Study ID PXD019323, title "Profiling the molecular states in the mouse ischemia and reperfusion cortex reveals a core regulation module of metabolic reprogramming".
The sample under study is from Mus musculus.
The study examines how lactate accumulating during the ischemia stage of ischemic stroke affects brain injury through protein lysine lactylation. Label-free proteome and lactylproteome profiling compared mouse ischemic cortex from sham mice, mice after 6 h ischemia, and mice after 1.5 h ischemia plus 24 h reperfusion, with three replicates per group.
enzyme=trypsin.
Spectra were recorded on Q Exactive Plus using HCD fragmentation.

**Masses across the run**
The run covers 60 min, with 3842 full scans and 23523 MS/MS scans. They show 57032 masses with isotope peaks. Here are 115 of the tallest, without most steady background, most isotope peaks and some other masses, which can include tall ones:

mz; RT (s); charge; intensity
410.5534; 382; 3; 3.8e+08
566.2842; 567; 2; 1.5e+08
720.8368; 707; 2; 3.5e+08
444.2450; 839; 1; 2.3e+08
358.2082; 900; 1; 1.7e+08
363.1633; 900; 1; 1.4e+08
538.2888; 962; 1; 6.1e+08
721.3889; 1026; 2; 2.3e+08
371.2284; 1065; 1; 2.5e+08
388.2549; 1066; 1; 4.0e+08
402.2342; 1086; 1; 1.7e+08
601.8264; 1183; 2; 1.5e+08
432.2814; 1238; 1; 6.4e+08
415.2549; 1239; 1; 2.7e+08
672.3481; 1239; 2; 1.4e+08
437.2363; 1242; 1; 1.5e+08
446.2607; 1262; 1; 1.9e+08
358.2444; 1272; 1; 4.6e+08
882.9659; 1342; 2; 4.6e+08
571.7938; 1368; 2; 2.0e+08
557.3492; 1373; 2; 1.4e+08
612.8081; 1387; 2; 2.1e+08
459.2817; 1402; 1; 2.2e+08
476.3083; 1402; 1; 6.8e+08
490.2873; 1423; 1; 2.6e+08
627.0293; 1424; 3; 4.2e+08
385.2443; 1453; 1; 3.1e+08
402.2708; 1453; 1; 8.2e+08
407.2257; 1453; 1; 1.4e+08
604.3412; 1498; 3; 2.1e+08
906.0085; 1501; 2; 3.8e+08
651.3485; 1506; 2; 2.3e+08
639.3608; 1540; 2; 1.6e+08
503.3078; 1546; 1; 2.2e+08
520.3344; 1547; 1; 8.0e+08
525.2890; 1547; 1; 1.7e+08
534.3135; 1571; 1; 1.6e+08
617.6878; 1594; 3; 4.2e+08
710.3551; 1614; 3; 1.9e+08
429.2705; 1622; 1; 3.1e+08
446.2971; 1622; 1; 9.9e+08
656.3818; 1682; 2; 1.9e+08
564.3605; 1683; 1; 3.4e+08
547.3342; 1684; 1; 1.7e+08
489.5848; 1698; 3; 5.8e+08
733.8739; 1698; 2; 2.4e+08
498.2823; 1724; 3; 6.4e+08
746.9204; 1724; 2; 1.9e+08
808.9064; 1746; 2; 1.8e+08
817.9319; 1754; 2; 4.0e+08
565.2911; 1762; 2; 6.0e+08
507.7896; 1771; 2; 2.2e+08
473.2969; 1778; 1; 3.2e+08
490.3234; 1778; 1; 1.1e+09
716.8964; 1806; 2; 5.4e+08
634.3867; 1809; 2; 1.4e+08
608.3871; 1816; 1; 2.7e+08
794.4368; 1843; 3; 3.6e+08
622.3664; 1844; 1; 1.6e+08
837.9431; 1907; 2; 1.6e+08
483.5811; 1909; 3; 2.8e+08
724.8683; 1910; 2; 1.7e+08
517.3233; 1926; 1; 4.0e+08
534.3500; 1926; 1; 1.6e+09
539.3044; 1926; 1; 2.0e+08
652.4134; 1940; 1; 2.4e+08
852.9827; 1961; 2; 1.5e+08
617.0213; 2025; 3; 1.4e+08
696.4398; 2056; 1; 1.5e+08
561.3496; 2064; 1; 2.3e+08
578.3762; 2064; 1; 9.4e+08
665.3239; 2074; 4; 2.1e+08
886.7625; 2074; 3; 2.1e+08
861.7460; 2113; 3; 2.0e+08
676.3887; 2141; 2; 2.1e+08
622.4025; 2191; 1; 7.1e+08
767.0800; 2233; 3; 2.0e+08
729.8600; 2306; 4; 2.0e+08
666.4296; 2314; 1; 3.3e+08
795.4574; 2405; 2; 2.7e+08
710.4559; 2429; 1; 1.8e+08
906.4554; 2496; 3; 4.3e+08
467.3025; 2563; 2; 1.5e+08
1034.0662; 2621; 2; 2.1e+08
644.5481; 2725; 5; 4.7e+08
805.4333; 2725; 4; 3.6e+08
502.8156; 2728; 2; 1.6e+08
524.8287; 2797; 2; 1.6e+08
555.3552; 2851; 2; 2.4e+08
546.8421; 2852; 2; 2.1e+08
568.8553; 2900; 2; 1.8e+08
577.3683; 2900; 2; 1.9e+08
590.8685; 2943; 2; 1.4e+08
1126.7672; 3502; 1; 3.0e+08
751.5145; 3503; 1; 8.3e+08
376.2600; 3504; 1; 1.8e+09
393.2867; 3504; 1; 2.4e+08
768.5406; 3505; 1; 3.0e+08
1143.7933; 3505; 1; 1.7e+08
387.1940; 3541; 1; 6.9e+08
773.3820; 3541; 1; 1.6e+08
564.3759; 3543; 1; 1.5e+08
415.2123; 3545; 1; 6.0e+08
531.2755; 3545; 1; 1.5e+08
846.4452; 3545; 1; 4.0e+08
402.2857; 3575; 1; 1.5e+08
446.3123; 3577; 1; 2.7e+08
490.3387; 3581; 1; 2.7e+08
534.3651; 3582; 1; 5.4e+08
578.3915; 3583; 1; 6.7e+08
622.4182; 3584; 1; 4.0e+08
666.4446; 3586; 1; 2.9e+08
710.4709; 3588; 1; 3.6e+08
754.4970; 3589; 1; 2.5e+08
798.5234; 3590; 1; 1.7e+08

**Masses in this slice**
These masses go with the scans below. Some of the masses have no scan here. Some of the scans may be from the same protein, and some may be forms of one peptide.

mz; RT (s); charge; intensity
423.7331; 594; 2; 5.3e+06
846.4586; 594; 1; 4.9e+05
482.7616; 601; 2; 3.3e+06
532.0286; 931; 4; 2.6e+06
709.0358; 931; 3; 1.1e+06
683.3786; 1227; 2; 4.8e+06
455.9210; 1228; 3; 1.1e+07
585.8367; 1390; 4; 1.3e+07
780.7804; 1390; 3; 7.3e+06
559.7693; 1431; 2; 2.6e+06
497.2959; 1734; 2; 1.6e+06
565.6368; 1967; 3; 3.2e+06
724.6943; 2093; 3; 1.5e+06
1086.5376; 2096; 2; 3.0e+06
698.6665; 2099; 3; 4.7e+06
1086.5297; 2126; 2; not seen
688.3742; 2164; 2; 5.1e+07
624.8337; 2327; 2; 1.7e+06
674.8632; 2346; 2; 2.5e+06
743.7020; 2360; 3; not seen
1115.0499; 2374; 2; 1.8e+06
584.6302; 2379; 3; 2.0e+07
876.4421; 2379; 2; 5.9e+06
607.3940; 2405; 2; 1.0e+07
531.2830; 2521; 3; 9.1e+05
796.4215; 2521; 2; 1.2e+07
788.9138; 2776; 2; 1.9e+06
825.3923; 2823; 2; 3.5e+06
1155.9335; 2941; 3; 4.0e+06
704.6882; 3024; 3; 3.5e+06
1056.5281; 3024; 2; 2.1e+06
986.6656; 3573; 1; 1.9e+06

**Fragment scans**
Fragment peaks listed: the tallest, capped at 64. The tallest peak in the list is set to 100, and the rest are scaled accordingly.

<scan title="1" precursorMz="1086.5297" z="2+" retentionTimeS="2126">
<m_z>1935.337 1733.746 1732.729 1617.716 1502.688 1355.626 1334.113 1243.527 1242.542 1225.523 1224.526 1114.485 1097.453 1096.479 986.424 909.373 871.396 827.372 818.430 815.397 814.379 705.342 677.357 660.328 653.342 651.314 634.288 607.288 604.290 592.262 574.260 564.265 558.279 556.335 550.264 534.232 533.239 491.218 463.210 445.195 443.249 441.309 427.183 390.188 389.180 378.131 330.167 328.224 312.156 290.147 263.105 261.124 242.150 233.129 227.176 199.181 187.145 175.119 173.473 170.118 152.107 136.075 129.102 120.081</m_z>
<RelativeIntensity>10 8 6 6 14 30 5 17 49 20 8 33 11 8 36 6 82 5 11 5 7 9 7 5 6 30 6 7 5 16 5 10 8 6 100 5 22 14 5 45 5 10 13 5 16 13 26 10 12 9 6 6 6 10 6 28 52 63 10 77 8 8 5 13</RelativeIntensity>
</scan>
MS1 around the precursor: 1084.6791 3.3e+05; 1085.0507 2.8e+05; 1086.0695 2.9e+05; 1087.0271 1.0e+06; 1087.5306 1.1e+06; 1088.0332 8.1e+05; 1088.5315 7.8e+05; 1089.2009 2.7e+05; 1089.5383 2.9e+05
Ions assigned:
mz,ion
175.119,y1
290.147,y2
550.264,y4
651.314,y5
814.379,y6
871.396,y7
227.176,b2
441.309,b3
556.335,b4
818.430,b6
533.239,y4-17
634.288,y5-17
1096.479,y9-17
1224.526,y10-17
199.181,a2
378.131,internal DDF
443.249,internal IK[hydroxyisobutyryl]D
445.195,internal K[hydroxyisobutyryl]DD
491.218,internal DDFL
558.279,internal IK[hydroxyisobutyryl]DD
592.262,internal K[hydroxyisobutyryl]DDF
120.081,immonium F
136.075,immonium Y
Top hit: LIK[hydroxyisobutyryl]DDFLQQNGYTPYDR (prob. 90%)
Source protein: V-type proton ATPase catalytic subunit A (Atp6v1a, P50516)

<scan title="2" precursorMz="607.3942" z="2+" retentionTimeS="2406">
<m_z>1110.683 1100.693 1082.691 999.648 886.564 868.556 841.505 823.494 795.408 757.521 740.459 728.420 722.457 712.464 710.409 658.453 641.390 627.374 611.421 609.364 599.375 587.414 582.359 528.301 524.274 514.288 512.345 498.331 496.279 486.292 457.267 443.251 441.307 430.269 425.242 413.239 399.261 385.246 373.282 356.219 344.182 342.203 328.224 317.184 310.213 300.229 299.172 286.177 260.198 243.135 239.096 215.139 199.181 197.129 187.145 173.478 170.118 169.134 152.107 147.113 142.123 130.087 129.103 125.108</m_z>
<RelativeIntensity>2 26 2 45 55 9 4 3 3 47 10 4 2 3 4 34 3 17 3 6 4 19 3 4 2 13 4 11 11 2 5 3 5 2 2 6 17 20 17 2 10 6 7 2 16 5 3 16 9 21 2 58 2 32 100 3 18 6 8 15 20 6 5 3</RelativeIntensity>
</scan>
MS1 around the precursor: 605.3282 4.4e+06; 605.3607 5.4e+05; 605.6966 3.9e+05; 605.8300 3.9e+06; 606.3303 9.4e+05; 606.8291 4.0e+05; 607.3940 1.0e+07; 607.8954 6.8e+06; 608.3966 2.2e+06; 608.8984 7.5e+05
Ions assigned:
mz,ion
147.113,y1
260.198,y2
373.282,y3
587.414,y4
658.453,y5
757.521,y6
886.564,y7
999.648,y8
1100.693,y9
215.139,b2
328.224,b3
457.267,b4
627.374,b6
841.505,b7
129.103,y1-18
130.087,y1-17
868.556,y7-18
1082.691,y9-18
197.129,b2-18
310.213,b3-18
609.364,b6-18
823.494,b7-18
187.145,a2
300.229,a3
599.375,a6
243.135,internal LE
286.177,internal AK[hydroxyisobutyryl]
342.203,internal LEV
344.182,internal TLE
385.246,internal VAK[hydroxyisobutyryl]
399.261,internal AK[hydroxyisobutyryl]L
413.239,internal LEVA
441.307,internal K[hydroxyisobutyryl]LI
443.251,internal TLEV
498.331,internal VAK[hydroxyisobutyryl]L
512.345,internal AK[hydroxyisobutyryl]LI
514.288,internal EVAK[hydroxyisobutyryl]
Top hit: ITLEVAK[hydroxyisobutyryl]LIK (prob. 90%)
Source protein: V-type proton ATPase catalytic subunit A (Atp6v1a, P50516)

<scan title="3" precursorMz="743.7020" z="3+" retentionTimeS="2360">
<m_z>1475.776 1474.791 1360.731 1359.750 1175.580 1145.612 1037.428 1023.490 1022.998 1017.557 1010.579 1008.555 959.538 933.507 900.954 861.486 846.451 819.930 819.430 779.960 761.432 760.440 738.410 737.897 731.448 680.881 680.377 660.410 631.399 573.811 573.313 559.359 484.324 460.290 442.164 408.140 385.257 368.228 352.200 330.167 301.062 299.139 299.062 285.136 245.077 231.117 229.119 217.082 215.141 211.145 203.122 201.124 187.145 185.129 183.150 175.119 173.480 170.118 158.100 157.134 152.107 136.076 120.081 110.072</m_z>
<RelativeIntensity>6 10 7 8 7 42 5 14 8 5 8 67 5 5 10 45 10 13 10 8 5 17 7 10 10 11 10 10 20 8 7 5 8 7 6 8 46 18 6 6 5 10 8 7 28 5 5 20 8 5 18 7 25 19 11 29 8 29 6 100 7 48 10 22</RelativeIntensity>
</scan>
Ions assigned:
mz,ion
175.119,y1
385.257,y3
484.324,y4
631.399,y5
760.440,y6
861.486,y7
1008.555,y8
1145.612,y9
573.313,y9^2
1359.750,y10
680.377,y10^2
1474.791,y11
737.897,y11^2
819.430,y12^2
900.954,y13^2
1022.998,y15^2
185.129,b2
368.228,y3-17
157.134,a2
183.150,internal PL-28
201.124,internal LD-28
211.145,internal PL
217.082,internal DE-28
229.119,internal LD
245.077,internal DE
285.136,internal HF
330.167,internal DK[hydroxyisobutyryl]
352.200,internal K[hydroxyisobutyryl]H
408.140,internal DEY
442.164,internal YYD
110.072,immonium H
120.081,immonium F
136.076,immonium Y
573.811,y9^2 isotope
680.881,y10^2 isotope
819.930,y12^2 isotope
Top hit: ALDEYYDK[hydroxyisobutyryl]HFTEFVPLR (prob. 90%)
Source protein: V-type proton ATPase catalytic subunit A (Atp6v1a, P50516)

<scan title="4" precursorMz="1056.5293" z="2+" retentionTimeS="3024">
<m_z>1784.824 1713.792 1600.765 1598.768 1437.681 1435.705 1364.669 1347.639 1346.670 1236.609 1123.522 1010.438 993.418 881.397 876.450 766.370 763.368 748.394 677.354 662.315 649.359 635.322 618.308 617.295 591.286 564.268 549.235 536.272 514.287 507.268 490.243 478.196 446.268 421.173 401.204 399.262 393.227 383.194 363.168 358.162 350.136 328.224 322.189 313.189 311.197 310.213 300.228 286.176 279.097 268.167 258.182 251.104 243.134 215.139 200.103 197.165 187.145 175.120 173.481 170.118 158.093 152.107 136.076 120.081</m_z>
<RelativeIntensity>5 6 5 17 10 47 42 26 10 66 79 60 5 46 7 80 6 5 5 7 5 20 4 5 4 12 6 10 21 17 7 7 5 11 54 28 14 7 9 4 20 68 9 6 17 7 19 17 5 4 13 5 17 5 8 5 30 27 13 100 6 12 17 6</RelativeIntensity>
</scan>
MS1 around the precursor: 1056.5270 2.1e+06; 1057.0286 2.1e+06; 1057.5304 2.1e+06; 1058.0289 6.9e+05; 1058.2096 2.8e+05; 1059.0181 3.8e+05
Ions assigned:
mz,ion
175.120,y1
322.189,y2
393.227,y3
507.268,y4
635.322,y5
766.370,y6
881.397,y7
1010.438,y8
1123.522,y9
1236.609,y10
1364.669,y11
1435.705,y12
1598.768,y13
1713.792,y14
1784.824,y15
328.224,b2
399.262,b3
514.287,b4
677.354,b5
748.394,b6
876.450,b7
158.093,y1-17
490.243,y4-17
618.308,y5-17
993.418,y8-17
1347.639,y11-17
310.213,b2-18
311.197,b2-17
300.228,a2
649.359,a5
200.103,internal AQ
215.139,internal LE-28
243.134,internal LE
251.104,internal DY-28
258.182,internal K[hydroxyisobutyryl]A-28
279.097,internal DY
286.176,internal K[hydroxyisobutyryl]A
313.189,internal AQL
350.136,internal ADY
358.162,internal LED
363.168,internal YAQ
401.204,internal K[hydroxyisobutyryl]AD
421.173,internal ADYA
478.196,internal DYAQ
564.268,internal K[hydroxyisobutyryl]ADY
120.081,immonium F
136.076,immonium Y
Top hit: IK[hydroxyisobutyryl]ADYAQLLEDMQNAFR (prob. 90%)
Source protein: V-type proton ATPase catalytic subunit A (Atp6v1a, P50516)

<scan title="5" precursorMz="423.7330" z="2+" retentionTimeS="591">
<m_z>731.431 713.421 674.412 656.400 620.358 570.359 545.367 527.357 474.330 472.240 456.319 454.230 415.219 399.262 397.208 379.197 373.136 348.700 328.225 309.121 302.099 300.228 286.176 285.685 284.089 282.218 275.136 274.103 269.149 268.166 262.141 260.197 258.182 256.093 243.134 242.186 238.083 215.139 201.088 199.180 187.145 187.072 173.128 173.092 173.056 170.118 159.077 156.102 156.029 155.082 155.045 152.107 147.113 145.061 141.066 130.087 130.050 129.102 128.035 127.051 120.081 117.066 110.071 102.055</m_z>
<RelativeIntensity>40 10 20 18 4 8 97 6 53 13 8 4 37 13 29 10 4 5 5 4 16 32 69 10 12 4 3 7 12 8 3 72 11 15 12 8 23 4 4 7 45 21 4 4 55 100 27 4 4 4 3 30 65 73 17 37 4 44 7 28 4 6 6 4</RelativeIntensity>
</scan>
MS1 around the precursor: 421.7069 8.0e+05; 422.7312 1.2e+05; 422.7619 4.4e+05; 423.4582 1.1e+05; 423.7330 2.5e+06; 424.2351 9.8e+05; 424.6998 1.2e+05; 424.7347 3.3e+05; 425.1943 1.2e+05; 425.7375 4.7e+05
Ions assigned:
mz,ion
147.113,y1
260.197,y2
474.330,y3
545.367,y4
674.412,y5
731.431,y6
173.056,b2
302.099,b3
373.136,b4
129.102,y1-18
130.087,y1-17
242.186,y2-18
456.319,y3-18
527.357,y4-18
656.400,y5-18
713.421,y6-18
155.045,b2-18
284.089,b3-18
145.061,a2
274.103,a3
415.219,prec-17^2
159.077,internal GE-28
173.092,internal EA-28
187.072,internal GE
201.088,internal EA
258.182,internal AK[hydroxyisobutyryl]-28
286.176,internal AK[hydroxyisobutyryl]
300.228,internal K[hydroxyisobutyryl]I-28
328.225,internal K[hydroxyisobutyryl]I
399.262,internal AK[hydroxyisobutyryl]I
472.240,internal GEAK[hydroxyisobutyryl]
102.055,immonium E
Top hit: DGEAK[hydroxyisobutyryl]IK (prob. 90%)
Source protein: V-type proton ATPase catalytic subunit A (Atp6v1a, P50516)

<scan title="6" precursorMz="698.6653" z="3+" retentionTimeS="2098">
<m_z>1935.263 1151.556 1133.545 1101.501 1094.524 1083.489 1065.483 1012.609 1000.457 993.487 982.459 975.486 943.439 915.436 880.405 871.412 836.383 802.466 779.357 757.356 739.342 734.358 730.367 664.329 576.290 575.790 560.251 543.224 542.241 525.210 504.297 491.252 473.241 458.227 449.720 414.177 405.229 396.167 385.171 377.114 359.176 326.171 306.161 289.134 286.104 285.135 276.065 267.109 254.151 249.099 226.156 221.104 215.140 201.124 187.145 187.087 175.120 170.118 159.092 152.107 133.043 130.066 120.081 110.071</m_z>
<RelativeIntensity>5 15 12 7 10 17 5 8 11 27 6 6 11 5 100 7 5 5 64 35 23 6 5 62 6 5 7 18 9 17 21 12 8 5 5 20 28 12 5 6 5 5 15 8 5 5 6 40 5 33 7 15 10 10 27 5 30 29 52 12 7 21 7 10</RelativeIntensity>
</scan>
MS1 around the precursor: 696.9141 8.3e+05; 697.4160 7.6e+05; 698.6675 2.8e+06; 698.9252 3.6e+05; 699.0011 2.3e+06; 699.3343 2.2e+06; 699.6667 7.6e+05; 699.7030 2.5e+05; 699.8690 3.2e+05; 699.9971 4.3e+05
Ions assigned:
mz,ion
175.120,y1
306.161,y2
405.229,y3
504.297,y4
664.329,y5
779.357,y6
880.405,y7
993.487,y8
1094.524,y9
1151.556,y10
576.290,y10^2
267.109,b2
414.177,b3
543.224,b4
757.356,b5
943.439,b6
1000.457,b7
1101.501,b8
289.134,y2-17
975.486,y8-18
1133.545,y10-18
249.099,b2-18
396.167,b3-18
525.210,b4-18
739.342,b5-18
1083.489,b8-18
836.383,b13-18^2
915.436,a6
187.145,internal TL-28
215.140,internal TL
276.065,internal DC[Carbamidomethyl]
285.135,internal HF
359.176,internal C[Carbamidomethyl]VV
377.114,internal TDC[Carbamidomethyl]
473.241,internal FEK[hydroxyisobutyryl]-18
491.252,internal FEK[hydroxyisobutyryl]
110.071,immonium H
120.081,immonium F
133.043,immonium C(cam)
159.092,immonium W
Top hit: EHFEK[hydroxyisobutyryl]WGTLTDC[Carbamidomethyl]VVMR (prob. 90%)
Source protein: Heterogeneous nuclear ribonucleoprotein A3 (Hnrnpa3, Q8BG05)

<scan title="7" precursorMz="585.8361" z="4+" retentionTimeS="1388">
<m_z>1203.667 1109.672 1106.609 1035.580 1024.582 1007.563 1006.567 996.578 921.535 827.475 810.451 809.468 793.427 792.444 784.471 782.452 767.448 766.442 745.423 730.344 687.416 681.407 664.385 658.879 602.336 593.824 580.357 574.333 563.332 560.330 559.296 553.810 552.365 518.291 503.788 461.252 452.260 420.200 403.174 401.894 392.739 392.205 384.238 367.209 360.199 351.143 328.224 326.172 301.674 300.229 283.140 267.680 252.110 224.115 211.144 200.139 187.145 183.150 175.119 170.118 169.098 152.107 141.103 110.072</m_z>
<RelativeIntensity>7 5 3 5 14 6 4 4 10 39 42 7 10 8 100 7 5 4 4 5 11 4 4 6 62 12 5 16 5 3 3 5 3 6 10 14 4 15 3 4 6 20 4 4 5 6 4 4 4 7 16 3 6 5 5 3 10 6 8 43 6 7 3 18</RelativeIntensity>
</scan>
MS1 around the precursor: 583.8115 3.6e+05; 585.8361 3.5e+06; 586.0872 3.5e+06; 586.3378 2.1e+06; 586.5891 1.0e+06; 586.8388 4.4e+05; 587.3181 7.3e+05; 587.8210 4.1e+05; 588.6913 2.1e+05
Ions assigned:
mz,ion
175.119,y1
360.199,y3
461.252,y4
574.333,y5
687.416,y6
784.471,y7
392.739,y7^2
921.535,y8
1035.580,y9
518.291,y9^2
1106.609,y10
553.810,y10^2
1203.667,y11
602.336,y11^2
401.894,y11^3
658.879,y12^2
384.238,b3
580.357,b5
681.407,b6
810.451,b7
1024.582,b8
767.448,y7-17
452.260,y8-18^2
593.824,y11-17^2
367.209,b3-17
563.332,b5-17
664.385,b6-17
792.444,b7-18
793.427,b7-17
1006.567,b8-18
1007.563,b8-17
503.788,b8-18^2
560.330,b9-18^2
200.139,a2
552.365,a5
782.452,a7
141.103,internal PA-28
169.098,internal PA
183.150,internal LP-28
211.144,internal LP
224.115,internal NH-28
252.110,internal NH
283.140,internal PAN
300.229,internal K[hydroxyisobutyryl]L-28
328.224,internal K[hydroxyisobutyryl]L
420.200,internal PANH
110.072,immonium H
Top hit: QVRPVTEK[hydroxyisobutyryl]LPANHPLLTGQR (prob. 90%)
Source protein: V-type proton ATPase catalytic subunit A (Atp6v1a, P50516)

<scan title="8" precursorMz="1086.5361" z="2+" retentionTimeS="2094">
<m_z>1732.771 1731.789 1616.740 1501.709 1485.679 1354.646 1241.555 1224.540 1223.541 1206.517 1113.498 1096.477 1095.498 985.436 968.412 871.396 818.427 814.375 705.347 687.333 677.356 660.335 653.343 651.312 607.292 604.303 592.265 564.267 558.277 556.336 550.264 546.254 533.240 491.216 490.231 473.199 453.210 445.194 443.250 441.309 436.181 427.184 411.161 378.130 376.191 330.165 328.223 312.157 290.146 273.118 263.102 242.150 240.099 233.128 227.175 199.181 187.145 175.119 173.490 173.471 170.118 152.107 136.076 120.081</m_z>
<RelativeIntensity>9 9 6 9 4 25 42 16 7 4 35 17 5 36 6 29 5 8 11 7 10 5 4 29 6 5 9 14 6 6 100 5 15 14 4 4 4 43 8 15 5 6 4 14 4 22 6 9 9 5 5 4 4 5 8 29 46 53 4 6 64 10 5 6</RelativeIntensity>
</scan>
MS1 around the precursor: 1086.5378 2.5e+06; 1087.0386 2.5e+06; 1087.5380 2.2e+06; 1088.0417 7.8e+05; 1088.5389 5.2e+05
Same precursor as scan 1. The peaks in common include that scan's b4, b6, y1, y2, y4, y5, y6 and y7.
Ions assigned:
mz,ion
175.119,y1
290.146,y2
453.210,y3
550.264,y4
651.312,y5
814.375,y6
871.396,y7
985.436,y8
1113.498,y9
1241.555,y10
1354.646,y11
1501.709,y12
1616.740,y13
227.175,b2
441.309,b3
556.336,b4
818.427,b6
273.118,y2-17
436.181,y3-17
533.240,y4-17
968.412,y8-17
1095.498,y9-18
1096.477,y9-17
1223.541,y10-18
1224.540,y10-17
199.181,a2
242.150,internal LQ
263.102,internal DF
328.223,internal IK[hydroxyisobutyryl]
330.165,internal K[hydroxyisobutyryl]D
378.130,internal DDF
443.250,internal IK[hydroxyisobutyryl]D
445.194,internal K[hydroxyisobutyryl]DD
491.216,internal DDFL
558.277,internal IK[hydroxyisobutyryl]DD
592.265,internal K[hydroxyisobutyryl]DDF
120.081,immonium F
136.076,immonium Y
Top hit: LIK[hydroxyisobutyryl]DDFLQQNGYTPYDR (prob. 90%)
Source protein: V-type proton ATPase catalytic subunit A (Atp6v1a, P50516)

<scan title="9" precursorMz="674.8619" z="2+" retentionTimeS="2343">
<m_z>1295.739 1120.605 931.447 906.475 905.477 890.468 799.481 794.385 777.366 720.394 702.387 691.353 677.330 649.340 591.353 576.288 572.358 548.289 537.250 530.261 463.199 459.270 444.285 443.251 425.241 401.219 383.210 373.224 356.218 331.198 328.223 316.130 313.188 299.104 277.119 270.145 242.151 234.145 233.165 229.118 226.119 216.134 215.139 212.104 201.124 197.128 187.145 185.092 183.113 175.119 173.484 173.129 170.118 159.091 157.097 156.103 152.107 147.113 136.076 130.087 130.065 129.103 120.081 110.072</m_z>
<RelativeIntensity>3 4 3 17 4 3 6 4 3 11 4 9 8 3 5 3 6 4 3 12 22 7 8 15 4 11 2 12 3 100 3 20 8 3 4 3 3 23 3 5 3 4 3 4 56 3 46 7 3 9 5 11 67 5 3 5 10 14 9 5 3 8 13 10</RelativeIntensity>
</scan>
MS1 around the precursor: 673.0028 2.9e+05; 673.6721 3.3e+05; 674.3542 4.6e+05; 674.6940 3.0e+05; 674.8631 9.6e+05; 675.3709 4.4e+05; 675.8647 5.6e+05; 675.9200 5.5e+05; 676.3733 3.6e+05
Ions assigned:
mz,ion
147.113,y1
234.145,y2
331.198,y3
444.285,y4
591.353,y5
720.394,y6
906.475,y7
1120.605,y8
229.118,b2
443.251,b3
129.103,y1-18
130.087,y1-17
216.134,y2-18
313.188,y3-18
702.387,y6-18
425.241,b3-18
201.124,a2
157.097,internal PS-28
185.092,internal PS
277.119,internal EF
316.130,internal WE
328.223,internal IK[hydroxyisobutyryl]
373.224,internal K[hydroxyisobutyryl]W-28
401.219,internal K[hydroxyisobutyryl]W
463.199,internal WEF
530.261,internal K[hydroxyisobutyryl]WE
677.330,internal K[hydroxyisobutyryl]WEF
120.081,immonium F
159.091,immonium W
Top hit: DIK[hydroxyisobutyryl]WEFIPSK (prob. 90%)
Source protein: V-type proton ATPase catalytic subunit A (Atp6v1a, P50516)

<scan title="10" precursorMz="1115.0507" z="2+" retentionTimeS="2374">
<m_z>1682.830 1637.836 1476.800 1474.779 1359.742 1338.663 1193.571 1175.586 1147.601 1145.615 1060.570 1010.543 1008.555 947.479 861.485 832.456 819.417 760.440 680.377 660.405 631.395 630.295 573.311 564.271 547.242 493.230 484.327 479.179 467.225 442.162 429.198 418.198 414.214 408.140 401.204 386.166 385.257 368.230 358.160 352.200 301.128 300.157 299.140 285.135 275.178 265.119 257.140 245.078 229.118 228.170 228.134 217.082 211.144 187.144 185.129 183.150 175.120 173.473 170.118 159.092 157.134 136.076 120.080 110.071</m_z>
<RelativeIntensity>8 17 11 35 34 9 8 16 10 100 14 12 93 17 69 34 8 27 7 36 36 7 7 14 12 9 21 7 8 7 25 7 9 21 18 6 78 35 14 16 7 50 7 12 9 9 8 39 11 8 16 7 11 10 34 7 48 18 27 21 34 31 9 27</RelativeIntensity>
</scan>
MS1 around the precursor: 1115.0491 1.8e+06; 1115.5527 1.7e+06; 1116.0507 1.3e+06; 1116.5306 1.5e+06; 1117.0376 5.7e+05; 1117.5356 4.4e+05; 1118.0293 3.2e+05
The same neutral mass as scan 3, in a different charge state and at about the same time. Shared peaks include scan 3's y7, y8, y9, y9^2, y10, y10^2, y11 and y12^2.
Ions assigned:
mz,ion
175.120,y1
385.257,y3
484.327,y4
631.395,y5
760.440,y6
861.485,y7
1008.555,y8
1145.615,y9
573.311,y9^2
1359.742,y10
680.377,y10^2
1474.779,y11
1637.836,y12
819.417,y12^2
185.129,b2
300.157,b3
429.198,b4
368.230,y3-17
157.134,a2
401.204,a4
183.150,internal PL-28
211.144,internal PL
217.082,internal DE-28
229.118,internal LD
245.078,internal DE
257.140,internal HF-28
285.135,internal HF
352.200,internal K[hydroxyisobutyryl]H
358.160,internal LDE
408.140,internal DEY
442.162,internal YYD
467.225,internal DK[hydroxyisobutyryl]H
493.230,internal YDK[hydroxyisobutyryl]
630.295,internal YDK[hydroxyisobutyryl]H
110.071,immonium H
120.080,immonium F
136.076,immonium Y
Top hit: ALDEYYDK[hydroxyisobutyryl]HFTEFVPLR (prob. 90%)
Source protein: V-type proton ATPase catalytic subunit A (Atp6v1a, P50516)

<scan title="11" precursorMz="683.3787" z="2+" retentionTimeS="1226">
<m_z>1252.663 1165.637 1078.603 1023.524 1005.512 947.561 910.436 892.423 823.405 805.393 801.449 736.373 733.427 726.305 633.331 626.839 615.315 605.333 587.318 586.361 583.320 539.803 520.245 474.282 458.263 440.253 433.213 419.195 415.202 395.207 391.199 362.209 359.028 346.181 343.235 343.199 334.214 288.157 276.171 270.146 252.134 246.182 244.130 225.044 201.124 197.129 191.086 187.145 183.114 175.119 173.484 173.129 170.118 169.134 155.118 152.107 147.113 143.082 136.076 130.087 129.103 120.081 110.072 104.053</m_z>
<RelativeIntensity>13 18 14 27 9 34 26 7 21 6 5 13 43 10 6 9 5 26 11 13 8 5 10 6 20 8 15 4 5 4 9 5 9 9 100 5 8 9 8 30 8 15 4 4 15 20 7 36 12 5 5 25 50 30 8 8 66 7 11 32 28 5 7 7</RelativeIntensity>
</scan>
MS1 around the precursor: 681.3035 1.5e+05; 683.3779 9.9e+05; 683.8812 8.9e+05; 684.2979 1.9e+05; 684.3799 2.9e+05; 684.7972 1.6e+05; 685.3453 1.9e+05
Ions assigned:
mz,ion
147.113,y1
246.182,y2
343.235,y3
458.263,y4
586.361,y5
733.427,y6
947.561,y7
474.282,y7^2
1078.603,y8
539.803,y8^2
1165.637,y9
583.320,y9^2
1252.663,y10
626.839,y10^2
201.124,b2
288.157,b3
419.195,b4
633.331,b5
1023.524,b8
129.103,y1-18
130.087,y1-17
440.253,y4-18
183.114,b2-18
270.146,b3-18
615.315,b5-18
1005.512,b8-18
173.129,a2
605.333,a5
169.134,internal PV-28
197.129,internal PV
244.130,internal KD
276.171,internal FK
334.214,internal K[hydroxyisobutyryl]F-28
346.181,internal MK[hydroxyisobutyryl]
362.209,internal K[hydroxyisobutyryl]F
391.199,internal FKD
415.202,internal SMK[hydroxyisobutyryl]-18
433.213,internal SMK[hydroxyisobutyryl]
520.245,internal SSMK[hydroxyisobutyryl]
104.053,immonium M
120.081,immonium F
Top hit: LSSMK[hydroxyisobutyryl]FKDPVK (prob. 90%)
Source protein: V-type proton ATPase catalytic subunit A (Atp6v1a, P50516)

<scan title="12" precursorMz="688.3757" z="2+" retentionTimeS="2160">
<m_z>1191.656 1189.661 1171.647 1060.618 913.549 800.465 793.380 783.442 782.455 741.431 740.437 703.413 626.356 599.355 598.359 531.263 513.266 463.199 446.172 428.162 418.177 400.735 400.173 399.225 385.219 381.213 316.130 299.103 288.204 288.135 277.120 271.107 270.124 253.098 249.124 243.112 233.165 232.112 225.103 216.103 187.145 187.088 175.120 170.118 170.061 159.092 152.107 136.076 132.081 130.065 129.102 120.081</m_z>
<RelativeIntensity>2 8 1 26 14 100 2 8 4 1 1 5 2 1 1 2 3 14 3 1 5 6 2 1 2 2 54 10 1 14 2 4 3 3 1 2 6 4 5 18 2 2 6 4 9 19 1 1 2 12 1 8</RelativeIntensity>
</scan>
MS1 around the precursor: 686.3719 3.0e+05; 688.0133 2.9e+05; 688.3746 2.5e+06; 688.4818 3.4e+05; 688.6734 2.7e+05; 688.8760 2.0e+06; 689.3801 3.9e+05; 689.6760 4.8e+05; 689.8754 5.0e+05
Ions assigned:
mz,ion
175.120,y1
288.204,y2
703.413,y5
800.465,y6
400.735,y6^2
913.549,y7
1060.618,y8
1189.661,y9
316.130,b2
463.199,b3
385.219,y3-17
599.355,y4-17
782.455,y6-18
783.442,y6-17
1171.647,y9-18
288.135,a2
249.124,internal EF-28
277.120,internal EF
381.213,internal PSK[hydroxyisobutyryl]-18
399.225,internal PSK[hydroxyisobutyryl]
513.266,internal PSK[hydroxyisobutyryl]N
626.356,internal PSK[hydroxyisobutyryl]NL
120.081,immonium F
159.092,immonium W
Top hit: WEFIPSK[hydroxyisobutyryl]NLR (prob. 90%)
Source protein: V-type proton ATPase catalytic subunit A (Atp6v1a, P50516)

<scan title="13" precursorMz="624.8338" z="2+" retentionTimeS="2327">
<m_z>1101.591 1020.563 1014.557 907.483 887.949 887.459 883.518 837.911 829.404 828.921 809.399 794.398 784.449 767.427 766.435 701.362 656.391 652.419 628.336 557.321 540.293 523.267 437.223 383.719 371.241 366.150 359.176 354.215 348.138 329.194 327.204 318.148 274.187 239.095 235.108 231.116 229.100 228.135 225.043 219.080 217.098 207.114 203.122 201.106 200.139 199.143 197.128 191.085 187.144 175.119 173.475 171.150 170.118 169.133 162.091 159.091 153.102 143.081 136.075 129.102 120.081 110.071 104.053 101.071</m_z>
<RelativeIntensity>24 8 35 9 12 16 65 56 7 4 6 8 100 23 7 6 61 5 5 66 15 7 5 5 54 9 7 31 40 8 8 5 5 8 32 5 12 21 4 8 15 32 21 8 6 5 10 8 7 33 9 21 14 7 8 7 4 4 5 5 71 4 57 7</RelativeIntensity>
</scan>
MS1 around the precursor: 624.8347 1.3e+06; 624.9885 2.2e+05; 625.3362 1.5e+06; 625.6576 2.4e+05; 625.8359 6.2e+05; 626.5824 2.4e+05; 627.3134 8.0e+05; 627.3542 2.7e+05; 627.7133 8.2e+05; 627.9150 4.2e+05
Ions assigned:
mz,ion
175.119,y1
274.187,y2
371.241,y3
557.321,y4
656.391,y5
784.449,y6
883.518,y7
1014.557,y8
1101.591,y9
235.108,b2
366.150,b3
354.215,y3-17
540.293,y4-17
767.427,y6-17
217.098,b2-18
348.138,b3-18
207.114,a2
169.133,internal PV-28
191.085,internal SM-28
197.128,internal PV
200.139,internal VQ-28
203.122,internal MV-28
219.080,internal SM
228.135,internal VQ
231.116,internal MV
318.148,internal SMV
327.204,internal VQV
359.176,internal MVQ
101.071,immonium Q
104.053,immonium M
120.081,immonium F
159.091,immonium W
Top hit: FSMVQVWPVR (prob. 99%)
Source protein: V-type proton ATPase catalytic subunit A (Atp6v1a, P50516)

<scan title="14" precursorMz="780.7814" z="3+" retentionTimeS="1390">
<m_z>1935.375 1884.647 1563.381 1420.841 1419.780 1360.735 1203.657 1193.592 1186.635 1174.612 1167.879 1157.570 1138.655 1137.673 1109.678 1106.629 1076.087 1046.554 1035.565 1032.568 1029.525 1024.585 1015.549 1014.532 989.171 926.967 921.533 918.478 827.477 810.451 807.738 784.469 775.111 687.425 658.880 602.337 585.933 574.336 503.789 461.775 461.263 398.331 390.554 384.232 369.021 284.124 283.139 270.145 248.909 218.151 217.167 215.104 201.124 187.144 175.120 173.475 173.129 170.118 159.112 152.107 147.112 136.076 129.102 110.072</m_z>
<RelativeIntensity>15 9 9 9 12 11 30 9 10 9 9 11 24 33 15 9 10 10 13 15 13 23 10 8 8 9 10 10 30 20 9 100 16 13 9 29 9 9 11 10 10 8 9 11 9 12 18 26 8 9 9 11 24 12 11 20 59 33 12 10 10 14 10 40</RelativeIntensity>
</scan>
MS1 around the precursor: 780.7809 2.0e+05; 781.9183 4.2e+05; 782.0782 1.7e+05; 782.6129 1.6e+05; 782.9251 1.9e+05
The same neutral mass as scan 7, at another charge and at about the same time. Recurring here: that scan's y5, y6, y7, y8, y9, y11, y11^2 and y12^2.
Ions assigned:
mz,ion
175.120,y1
574.336,y5
687.425,y6
784.469,y7
921.533,y8
461.263,y8^2
1035.565,y9
1203.657,y11
602.337,y11^2
658.880,y12^2
1106.629,y19^2
384.232,b3
810.451,b7
1024.585,b8
1137.673,b9
1419.780,b12
1186.635,y11-17
503.789,b8-18^2
1109.678,a9
775.111,prec-17^3
173.129,internal VT-28
201.124,internal VT
283.139,internal PAN
110.072,immonium H
Top hit: QVRPVTEK[hydroxyisobutyryl]LPANHPLLTGQR (prob. 90%)
Source protein: V-type proton ATPase catalytic subunit A (Atp6v1a, P50516)

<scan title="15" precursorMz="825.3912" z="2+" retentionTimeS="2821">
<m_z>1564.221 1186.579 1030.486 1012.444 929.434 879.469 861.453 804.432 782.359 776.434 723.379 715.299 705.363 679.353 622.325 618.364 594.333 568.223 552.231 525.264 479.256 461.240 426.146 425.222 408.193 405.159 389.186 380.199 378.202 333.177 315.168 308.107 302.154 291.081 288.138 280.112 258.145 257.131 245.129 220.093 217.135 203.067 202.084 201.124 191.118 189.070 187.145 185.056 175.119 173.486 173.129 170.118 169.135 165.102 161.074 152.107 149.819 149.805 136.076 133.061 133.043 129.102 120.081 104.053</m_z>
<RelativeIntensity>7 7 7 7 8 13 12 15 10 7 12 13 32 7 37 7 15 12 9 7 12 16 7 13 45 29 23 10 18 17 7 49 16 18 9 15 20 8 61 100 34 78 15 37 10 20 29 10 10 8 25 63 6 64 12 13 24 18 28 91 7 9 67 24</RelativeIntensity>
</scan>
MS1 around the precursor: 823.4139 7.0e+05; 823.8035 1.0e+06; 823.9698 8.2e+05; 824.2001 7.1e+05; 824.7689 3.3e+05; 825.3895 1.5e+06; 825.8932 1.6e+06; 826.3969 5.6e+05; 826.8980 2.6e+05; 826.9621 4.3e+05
Ions assigned:
mz,ion
133.061,y1
220.093,y2
333.177,y3
308.107,b2
405.159,b3
552.231,b4
715.299,b5
929.434,b6
1030.486,b7
1186.579,b9
202.084,y2-18
203.067,y2-17
315.168,y3-18
1012.444,b7-18
280.112,a2
258.145,internal TVG
288.138,internal VGM
302.154,internal GML
389.186,internal TVGM
408.193,internal PFY
568.223,internal C[Carbamidomethyl]PFY
622.325,internal PFYK[hydroxyisobutyryl]
723.379,internal PFYK[hydroxyisobutyryl]T
104.053,immonium M
120.081,immonium F
133.043,immonium C(cam)
136.076,immonium Y
Top hit: FC[Carbamidomethyl]PFYK[hydroxyisobutyryl]TVGMLSN (prob. 90%)
Source protein: V-type proton ATPase catalytic subunit A (Atp6v1a, P50516)

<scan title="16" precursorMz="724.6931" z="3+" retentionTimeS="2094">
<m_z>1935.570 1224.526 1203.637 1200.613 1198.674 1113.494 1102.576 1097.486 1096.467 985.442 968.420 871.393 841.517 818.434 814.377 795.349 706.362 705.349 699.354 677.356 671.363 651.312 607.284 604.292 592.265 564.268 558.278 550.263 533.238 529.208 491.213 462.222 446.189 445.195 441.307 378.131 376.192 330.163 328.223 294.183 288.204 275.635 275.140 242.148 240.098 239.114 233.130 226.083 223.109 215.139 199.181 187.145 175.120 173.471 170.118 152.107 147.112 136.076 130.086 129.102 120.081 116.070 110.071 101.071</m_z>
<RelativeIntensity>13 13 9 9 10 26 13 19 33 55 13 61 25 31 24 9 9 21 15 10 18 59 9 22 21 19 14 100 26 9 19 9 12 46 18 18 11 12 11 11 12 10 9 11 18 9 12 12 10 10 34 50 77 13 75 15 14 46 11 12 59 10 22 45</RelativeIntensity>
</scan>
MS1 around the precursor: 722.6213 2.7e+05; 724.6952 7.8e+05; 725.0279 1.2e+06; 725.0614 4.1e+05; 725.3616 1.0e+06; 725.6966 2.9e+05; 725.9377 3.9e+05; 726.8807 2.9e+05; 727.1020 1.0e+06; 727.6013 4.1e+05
The same neutral mass as scan 8, at another charge and at about the same time. The peaks in common include scan 8's b6, y1, y4, y5, y6, y7, y8 and y9.
Ions assigned:
mz,ion
175.120,y1
550.263,y4
275.635,y4^2
651.312,y5
814.377,y6
871.393,y7
985.442,y8
1113.494,y9
441.307,b3
671.363,b5
818.434,b6
533.238,y4-17
968.420,y8-17
1096.467,y9-17
1224.526,y10-17
199.181,a2
328.223,internal IK[hydroxyisobutyryl]
378.131,internal DDF
445.195,internal K[hydroxyisobutyryl]DD
491.213,internal DDFL
558.278,internal IK[hydroxyisobutyryl]DD
592.265,internal K[hydroxyisobutyryl]DDF
101.071,immonium Q
120.081,immonium F
136.076,immonium Y
Top hit: LIK[hydroxyisobutyryl]DDFLQQNGYTPYDR (prob. 90%)
Source protein: V-type proton ATPase catalytic subunit A (Atp6v1a, P50516)

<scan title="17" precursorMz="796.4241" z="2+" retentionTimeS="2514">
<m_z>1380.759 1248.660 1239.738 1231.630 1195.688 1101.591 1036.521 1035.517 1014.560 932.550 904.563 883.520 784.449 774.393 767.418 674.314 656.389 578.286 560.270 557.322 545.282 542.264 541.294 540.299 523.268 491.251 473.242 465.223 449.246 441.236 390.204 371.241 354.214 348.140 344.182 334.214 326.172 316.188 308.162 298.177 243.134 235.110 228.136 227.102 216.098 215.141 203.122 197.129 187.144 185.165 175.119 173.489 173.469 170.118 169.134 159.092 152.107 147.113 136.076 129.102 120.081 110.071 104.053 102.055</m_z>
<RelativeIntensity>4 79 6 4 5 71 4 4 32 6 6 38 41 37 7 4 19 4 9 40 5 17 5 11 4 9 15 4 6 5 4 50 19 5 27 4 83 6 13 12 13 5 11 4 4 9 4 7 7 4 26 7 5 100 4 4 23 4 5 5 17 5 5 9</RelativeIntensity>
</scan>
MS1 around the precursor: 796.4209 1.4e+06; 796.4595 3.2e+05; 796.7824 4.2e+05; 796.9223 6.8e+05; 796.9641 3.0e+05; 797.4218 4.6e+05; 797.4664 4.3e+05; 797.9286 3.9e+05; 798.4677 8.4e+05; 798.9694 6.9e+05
Compared with scan 13, the neutral mass is about 343.18 Da heavier. Recurring here: that scan's y1, y3, y4, y5, y6, y7, y8 and y9. Shifted by that mass: that scan's b2 to 578.286 (b4 here).
Ions assigned:
mz,ion
175.119,y1
371.241,y3
557.322,y4
656.389,y5
784.449,y6
883.520,y7
1014.560,y8
1101.591,y9
1248.660,y10
344.182,b2
491.251,b3
578.286,b4
1035.517,b8
354.214,y3-17
540.299,y4-17
767.418,y6-17
1231.630,y10-17
326.172,b2-18
473.242,b3-18
560.270,b4-18
102.055,a1
316.188,a2
169.134,internal PV-28
197.129,internal PV
228.136,internal VQ
235.110,internal FS
104.053,immonium M
120.081,immonium F
159.092,immonium W
1036.521,b8 isotope
Top hit: EK[hydroxyisobutyryl]FSMVQVWPVR (prob. 90%)
Source protein: V-type proton ATPase catalytic subunit A (Atp6v1a, P50516)

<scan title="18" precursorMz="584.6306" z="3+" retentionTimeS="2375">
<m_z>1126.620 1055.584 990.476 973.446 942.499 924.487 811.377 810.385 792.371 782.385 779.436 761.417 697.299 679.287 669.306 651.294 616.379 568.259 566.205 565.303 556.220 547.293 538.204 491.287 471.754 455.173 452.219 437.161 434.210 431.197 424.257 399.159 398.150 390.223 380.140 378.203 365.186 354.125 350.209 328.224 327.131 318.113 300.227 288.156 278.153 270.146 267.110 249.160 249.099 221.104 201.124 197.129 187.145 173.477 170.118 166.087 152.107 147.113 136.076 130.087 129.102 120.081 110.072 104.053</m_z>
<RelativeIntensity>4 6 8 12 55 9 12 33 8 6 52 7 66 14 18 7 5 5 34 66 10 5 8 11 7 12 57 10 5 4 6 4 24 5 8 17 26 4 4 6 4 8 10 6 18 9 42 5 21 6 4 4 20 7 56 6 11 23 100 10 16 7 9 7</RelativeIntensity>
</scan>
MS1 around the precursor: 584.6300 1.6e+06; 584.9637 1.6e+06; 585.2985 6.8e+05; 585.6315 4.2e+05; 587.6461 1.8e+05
Ions assigned:
mz,ion
147.113,y1
278.153,y2
365.186,y3
452.219,y4
565.303,y5
779.436,y6
390.223,y6^2
942.499,y7
471.754,y7^2
1055.584,y8
267.110,b2
398.150,b3
455.173,b4
697.299,b6
810.385,b7
973.446,b8
129.102,y1-18
130.087,y1-17
434.210,y4-18
547.293,y5-18
761.417,y6-18
924.487,y7-18
249.099,b2-18
380.140,b3-18
437.161,b4-18
566.205,b5-18
679.287,b6-18
792.371,b7-18
669.306,a6
782.385,a7
201.124,internal LS
270.146,internal LSS-18
288.156,internal LSS
300.227,internal K[hydroxyisobutyryl]L-28
318.113,internal MGE
328.224,internal K[hydroxyisobutyryl]L
350.209,internal YK[hydroxyisobutyryl]-28
378.203,internal YK[hydroxyisobutyryl]
431.197,internal MGEI
491.287,internal LYK[hydroxyisobutyryl]
104.053,immonium M
110.072,immonium H
136.076,immonium Y
Top hit: EHMGEILYK[hydroxyisobutyryl]LSSMK (prob. 90%)
Source protein: V-type proton ATPase catalytic subunit A (Atp6v1a, P50516)

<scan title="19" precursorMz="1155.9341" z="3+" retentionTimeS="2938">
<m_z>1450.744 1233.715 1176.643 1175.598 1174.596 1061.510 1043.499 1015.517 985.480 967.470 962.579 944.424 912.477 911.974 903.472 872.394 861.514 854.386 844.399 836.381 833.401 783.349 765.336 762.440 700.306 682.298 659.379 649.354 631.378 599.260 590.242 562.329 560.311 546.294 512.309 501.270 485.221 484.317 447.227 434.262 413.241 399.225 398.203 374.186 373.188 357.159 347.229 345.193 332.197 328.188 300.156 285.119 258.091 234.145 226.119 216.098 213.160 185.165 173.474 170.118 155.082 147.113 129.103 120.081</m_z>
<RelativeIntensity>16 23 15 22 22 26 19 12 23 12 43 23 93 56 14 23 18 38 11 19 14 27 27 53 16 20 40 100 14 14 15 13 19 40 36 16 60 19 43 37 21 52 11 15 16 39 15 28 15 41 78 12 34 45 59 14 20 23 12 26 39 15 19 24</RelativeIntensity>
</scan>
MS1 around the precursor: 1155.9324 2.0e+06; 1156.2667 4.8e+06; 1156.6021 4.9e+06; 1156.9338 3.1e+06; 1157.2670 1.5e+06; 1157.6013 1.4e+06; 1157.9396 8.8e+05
Ions assigned:
mz,ion
147.113,y1
234.145,y2
347.229,y3
434.262,y4
649.354,y6
762.440,y7
861.514,y8
1233.715,y11
911.974,y17^2
213.160,b2
328.188,b3
399.225,b4
512.309,b5
659.379,b6
129.103,y1-18
185.165,a2
484.317,a5
216.098,internal GGT
226.119,internal PGA
300.156,internal LDA
332.197,internal ALF
357.159,internal PC[Carbamidomethyl]V
373.188,internal PGAF
413.241,internal LDAL
447.227,internal DALF
485.221,internal PC[Carbamidomethyl]VQ
590.242,internal PGAFGC[Carbamidomethyl]
599.260,internal PC[Carbamidomethyl]VQGG
120.081,immonium F
912.477,y17^2 isotope
Top hit: VLDALFPC[Carbamidomethyl]VQGGTTAIPGAFGC[Carbamidomethyl]GK[hydroxyisobutyryl]TVISQSLSK (prob. 85%) / something unlisted (prob. 15%)
Source protein: V-type proton ATPase catalytic subunit A (Atp6v1a, P50516)

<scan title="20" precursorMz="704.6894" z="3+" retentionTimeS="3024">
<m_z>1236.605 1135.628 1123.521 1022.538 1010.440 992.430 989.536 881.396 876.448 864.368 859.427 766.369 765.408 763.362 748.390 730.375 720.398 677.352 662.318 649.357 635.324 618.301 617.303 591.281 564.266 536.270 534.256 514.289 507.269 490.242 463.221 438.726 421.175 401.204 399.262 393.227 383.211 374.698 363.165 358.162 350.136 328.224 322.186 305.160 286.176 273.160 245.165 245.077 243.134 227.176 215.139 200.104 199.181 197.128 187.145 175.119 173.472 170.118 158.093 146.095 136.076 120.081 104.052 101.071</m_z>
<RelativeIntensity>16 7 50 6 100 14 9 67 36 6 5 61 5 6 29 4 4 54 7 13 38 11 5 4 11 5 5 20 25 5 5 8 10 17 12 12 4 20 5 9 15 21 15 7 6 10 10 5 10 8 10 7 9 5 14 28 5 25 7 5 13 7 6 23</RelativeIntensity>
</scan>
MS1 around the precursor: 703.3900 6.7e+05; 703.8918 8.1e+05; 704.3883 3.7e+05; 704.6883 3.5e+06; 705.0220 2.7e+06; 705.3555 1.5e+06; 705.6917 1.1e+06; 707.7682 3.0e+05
The same neutral mass as scan 4, at another charge and at about the same time. Shared peaks include scan 4's y3, y4, y5, y6, y7, y8, y9 and y10.
Ions assigned:
mz,ion
175.119,y1
322.186,y2
393.227,y3
507.269,y4
635.324,y5
766.369,y6
881.396,y7
1010.440,y8
1123.521,y9
1236.605,y10
328.224,b2
399.262,b3
514.289,b4
677.352,b5
748.390,b6
374.698,b6^2
876.448,b7
438.726,b7^2
989.536,b8
158.093,y1-17
305.160,y2-17
490.242,y4-17
618.301,y5-17
864.368,y7-17
992.430,y8-18
730.375,b6-18
859.427,b7-17
649.357,a5
720.398,a6
199.181,internal LL-28
200.104,internal AQ
215.139,internal LE-28
227.176,internal LL
243.134,internal LE
245.077,internal ED
286.176,internal K[hydroxyisobutyryl]A
350.136,internal ADY
358.162,internal LED
363.165,internal YAQ
401.204,internal K[hydroxyisobutyryl]AD
421.175,internal ADYA
564.266,internal K[hydroxyisobutyryl]ADY
101.071,immonium Q
104.052,immonium M
120.081,immonium F
136.076,immonium Y
Top hit: IK[hydroxyisobutyryl]ADYAQLLEDMQNAFR (prob. 90%)
Source protein: V-type proton ATPase catalytic subunit A (Atp6v1a, P50516)

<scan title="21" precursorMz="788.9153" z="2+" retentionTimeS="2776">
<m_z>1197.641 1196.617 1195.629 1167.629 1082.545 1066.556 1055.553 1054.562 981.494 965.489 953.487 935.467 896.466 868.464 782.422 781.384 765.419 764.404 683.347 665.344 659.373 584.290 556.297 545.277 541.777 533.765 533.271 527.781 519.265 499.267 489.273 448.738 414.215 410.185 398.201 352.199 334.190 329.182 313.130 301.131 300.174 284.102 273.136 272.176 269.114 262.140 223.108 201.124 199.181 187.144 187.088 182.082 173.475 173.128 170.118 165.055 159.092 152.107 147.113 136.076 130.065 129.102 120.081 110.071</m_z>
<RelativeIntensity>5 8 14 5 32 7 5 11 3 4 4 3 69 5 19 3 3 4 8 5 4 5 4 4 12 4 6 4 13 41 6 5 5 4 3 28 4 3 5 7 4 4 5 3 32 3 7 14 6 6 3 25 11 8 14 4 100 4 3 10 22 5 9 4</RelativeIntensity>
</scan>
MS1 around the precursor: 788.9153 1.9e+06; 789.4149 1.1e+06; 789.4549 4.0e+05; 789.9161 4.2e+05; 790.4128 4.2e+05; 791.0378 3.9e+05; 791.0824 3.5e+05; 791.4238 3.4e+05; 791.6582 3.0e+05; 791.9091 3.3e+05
Ions assigned:
mz,ion
182.082,y1
269.114,y2
352.199,b2
499.267,b3
683.347,b5
782.422,b6
896.466,b7
448.738,b7^2
1082.545,b8
541.777,b8^2
1195.629,b9
334.190,b2-18
665.344,b5-18
764.404,b6-18
187.144,a1
868.464,a7
1167.629,a9
173.128,internal IS-28
201.124,internal IS
272.176,internal WL-28
273.136,internal NW-28
300.174,internal WL
301.131,internal NW
414.215,internal NWL
110.071,immonium H
120.081,immonium F
136.076,immonium Y
159.092,immonium W
Top hit: K[hydroxyisobutyryl]HFPSVNWLISY (prob. 90%)
Source protein: V-type proton ATPase catalytic subunit A (Atp6v1a, P50516)

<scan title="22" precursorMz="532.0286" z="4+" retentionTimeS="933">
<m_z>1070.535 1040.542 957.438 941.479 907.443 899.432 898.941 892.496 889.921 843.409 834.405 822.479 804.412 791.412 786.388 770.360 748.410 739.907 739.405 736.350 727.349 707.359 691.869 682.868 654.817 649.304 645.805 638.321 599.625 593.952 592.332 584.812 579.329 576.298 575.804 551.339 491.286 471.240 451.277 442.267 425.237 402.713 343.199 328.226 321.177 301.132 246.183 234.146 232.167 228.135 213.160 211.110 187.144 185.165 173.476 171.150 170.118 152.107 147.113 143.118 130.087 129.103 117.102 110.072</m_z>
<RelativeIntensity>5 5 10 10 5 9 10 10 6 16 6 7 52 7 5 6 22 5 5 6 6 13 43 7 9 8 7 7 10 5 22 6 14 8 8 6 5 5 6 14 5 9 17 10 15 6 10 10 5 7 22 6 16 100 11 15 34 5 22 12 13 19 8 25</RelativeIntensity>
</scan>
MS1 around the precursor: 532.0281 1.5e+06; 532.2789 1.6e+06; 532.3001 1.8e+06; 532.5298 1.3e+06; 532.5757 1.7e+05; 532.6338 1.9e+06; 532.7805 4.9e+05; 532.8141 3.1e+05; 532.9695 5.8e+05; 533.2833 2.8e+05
Ions assigned:
mz,ion
147.113,y1
246.183,y2
649.304,y5
957.438,y8
654.817,y11^2
736.350,y12^2
843.409,y13^2
907.443,y14^2
638.321,y15^3
213.160,b2
129.103,y1-18
130.087,y1-17
645.805,y11-18^2
727.349,y12-18^2
834.405,y13-18^2
898.941,y14-17^2
185.165,a2
442.267,internal VQK[hydroxyisobutyryl]
110.072,immonium H
Top hit: IVVQK[hydroxyisobutyryl]YHTINGHNC[Carbamidomethyl]EVK (prob. 90%)
Source protein: Heterogeneous nuclear ribonucleoprotein A3 (Hnrnpa3, Q8BG05)

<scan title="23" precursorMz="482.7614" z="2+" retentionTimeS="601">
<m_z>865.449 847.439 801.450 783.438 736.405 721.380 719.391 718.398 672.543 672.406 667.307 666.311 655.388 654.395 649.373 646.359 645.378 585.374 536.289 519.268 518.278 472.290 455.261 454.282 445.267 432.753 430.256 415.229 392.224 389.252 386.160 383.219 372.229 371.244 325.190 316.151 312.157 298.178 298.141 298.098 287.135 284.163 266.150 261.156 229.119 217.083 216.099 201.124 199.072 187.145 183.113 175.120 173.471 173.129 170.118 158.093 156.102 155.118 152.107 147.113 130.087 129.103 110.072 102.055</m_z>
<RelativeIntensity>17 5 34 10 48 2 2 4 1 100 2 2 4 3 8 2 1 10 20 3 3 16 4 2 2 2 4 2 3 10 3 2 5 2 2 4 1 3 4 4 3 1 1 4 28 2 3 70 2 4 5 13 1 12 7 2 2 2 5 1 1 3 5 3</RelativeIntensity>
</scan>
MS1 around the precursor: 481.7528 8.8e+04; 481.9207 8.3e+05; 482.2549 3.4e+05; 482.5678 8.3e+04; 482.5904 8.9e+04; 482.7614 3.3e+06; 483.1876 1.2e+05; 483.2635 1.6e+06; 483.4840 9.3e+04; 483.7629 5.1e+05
Ions assigned:
mz,ion
175.120,y1
389.252,y2
536.289,y3
649.373,y4
325.190,y4^2
736.405,y5
865.449,y6
229.119,b2
316.151,b3
158.093,y1-17
371.244,y2-18
372.229,y2-17
472.290,y3-64
518.278,y3-18
585.374,y4-64
672.406,y5-64
718.398,y5-18
801.450,y6-64
847.439,y6-18
298.141,b3-18
201.124,a2
199.072,internal ES-18
217.083,internal ES
102.055,immonium E
Top hit: VESIM[Oxidation]K[hydroxyisobutyryl]R (prob. 90%)
Source protein: V-type proton ATPase catalytic subunit A (Atp6v1a, P50516)

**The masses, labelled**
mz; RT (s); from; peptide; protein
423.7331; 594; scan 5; DGEAK[hydroxyisobutyryl]IK; Atp6v1a
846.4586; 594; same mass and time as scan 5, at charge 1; DGEAK[hydroxyisobutyryl]IK; Atp6v1a
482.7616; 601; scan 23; VESIM[Oxidation]K[hydroxyisobutyryl]R; Atp6v1a
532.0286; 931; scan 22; IVVQK[hydroxyisobutyryl]YHTINGHNC[Carbamidomethyl]EVK; Hnrnpa3
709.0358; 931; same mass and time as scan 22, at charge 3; IVVQK[hydroxyisobutyryl]YHTINGHNC[Carbamidomethyl]EVK; Hnrnpa3
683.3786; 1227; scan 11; LSSMK[hydroxyisobutyryl]FKDPVK; Atp6v1a
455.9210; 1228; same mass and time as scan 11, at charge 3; LSSMK[hydroxyisobutyryl]FKDPVK; Atp6v1a
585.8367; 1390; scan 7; QVRPVTEK[hydroxyisobutyryl]LPANHPLLTGQR; Atp6v1a
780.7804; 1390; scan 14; QVRPVTEK[hydroxyisobutyryl]LPANHPLLTGQR; Atp6v1a
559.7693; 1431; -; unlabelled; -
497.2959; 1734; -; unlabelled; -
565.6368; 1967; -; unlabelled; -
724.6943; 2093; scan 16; LIK[hydroxyisobutyryl]DDFLQQNGYTPYDR; Atp6v1a
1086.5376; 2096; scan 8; LIK[hydroxyisobutyryl]DDFLQQNGYTPYDR; Atp6v1a
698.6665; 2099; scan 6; EHFEK[hydroxyisobutyryl]WGTLTDC[Carbamidomethyl]VVMR; Hnrnpa3
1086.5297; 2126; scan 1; LIK[hydroxyisobutyryl]DDFLQQNGYTPYDR; Atp6v1a
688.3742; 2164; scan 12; WEFIPSK[hydroxyisobutyryl]NLR; Atp6v1a
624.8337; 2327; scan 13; FSMVQVWPVR; Atp6v1a
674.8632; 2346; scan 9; DIK[hydroxyisobutyryl]WEFIPSK; Atp6v1a
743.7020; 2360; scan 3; ALDEYYDK[hydroxyisobutyryl]HFTEFVPLR; Atp6v1a
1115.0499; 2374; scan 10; ALDEYYDK[hydroxyisobutyryl]HFTEFVPLR; Atp6v1a
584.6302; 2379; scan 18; EHMGEILYK[hydroxyisobutyryl]LSSMK; Atp6v1a
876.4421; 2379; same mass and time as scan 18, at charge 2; EHMGEILYK[hydroxyisobutyryl]LSSMK; Atp6v1a
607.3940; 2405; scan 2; ITLEVAK[hydroxyisobutyryl]LIK; Atp6v1a
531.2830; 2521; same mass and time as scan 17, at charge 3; EK[hydroxyisobutyryl]FSMVQVWPVR; Atp6v1a
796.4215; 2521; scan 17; EK[hydroxyisobutyryl]FSMVQVWPVR; Atp6v1a
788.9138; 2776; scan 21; K[hydroxyisobutyryl]HFPSVNWLISY; Atp6v1a
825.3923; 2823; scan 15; FC[Carbamidomethyl]PFYK[hydroxyisobutyryl]TVGMLSN; Atp6v1a
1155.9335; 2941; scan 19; VLDALFPC[Carbamidomethyl]VQGGTTAIPGAFGC[Carbamidomethyl]GK[hydroxyisobutyryl]TVISQSLSK; Atp6v1a
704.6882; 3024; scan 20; IK[hydroxyisobutyryl]ADYAQLLEDMQNAFR; Atp6v1a
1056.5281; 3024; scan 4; IK[hydroxyisobutyryl]ADYAQLLEDMQNAFR; Atp6v1a
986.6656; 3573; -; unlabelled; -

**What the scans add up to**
- Scans 1, 2, 3, 4, 5, 7, 8, 9, 10, 11, 12, 13, 14, 15, 16, 17, 18, 19, 20, 21 and 23: 16 peptides of V-type proton ATPase catalytic subunit A (Atp6v1a, P50516). These scans cover residues 130-142, 201-265, 302-308, 443-454, 460-476, 507-543 and 572-613 of its 617 residues.
- Scans 6 and 22: 2 peptides of Heterogeneous nuclear ribonucleoprotein A3 (Hnrnpa3, Q8BG05). These scans cover residues 53-68 and 183-199 of its 379 residues.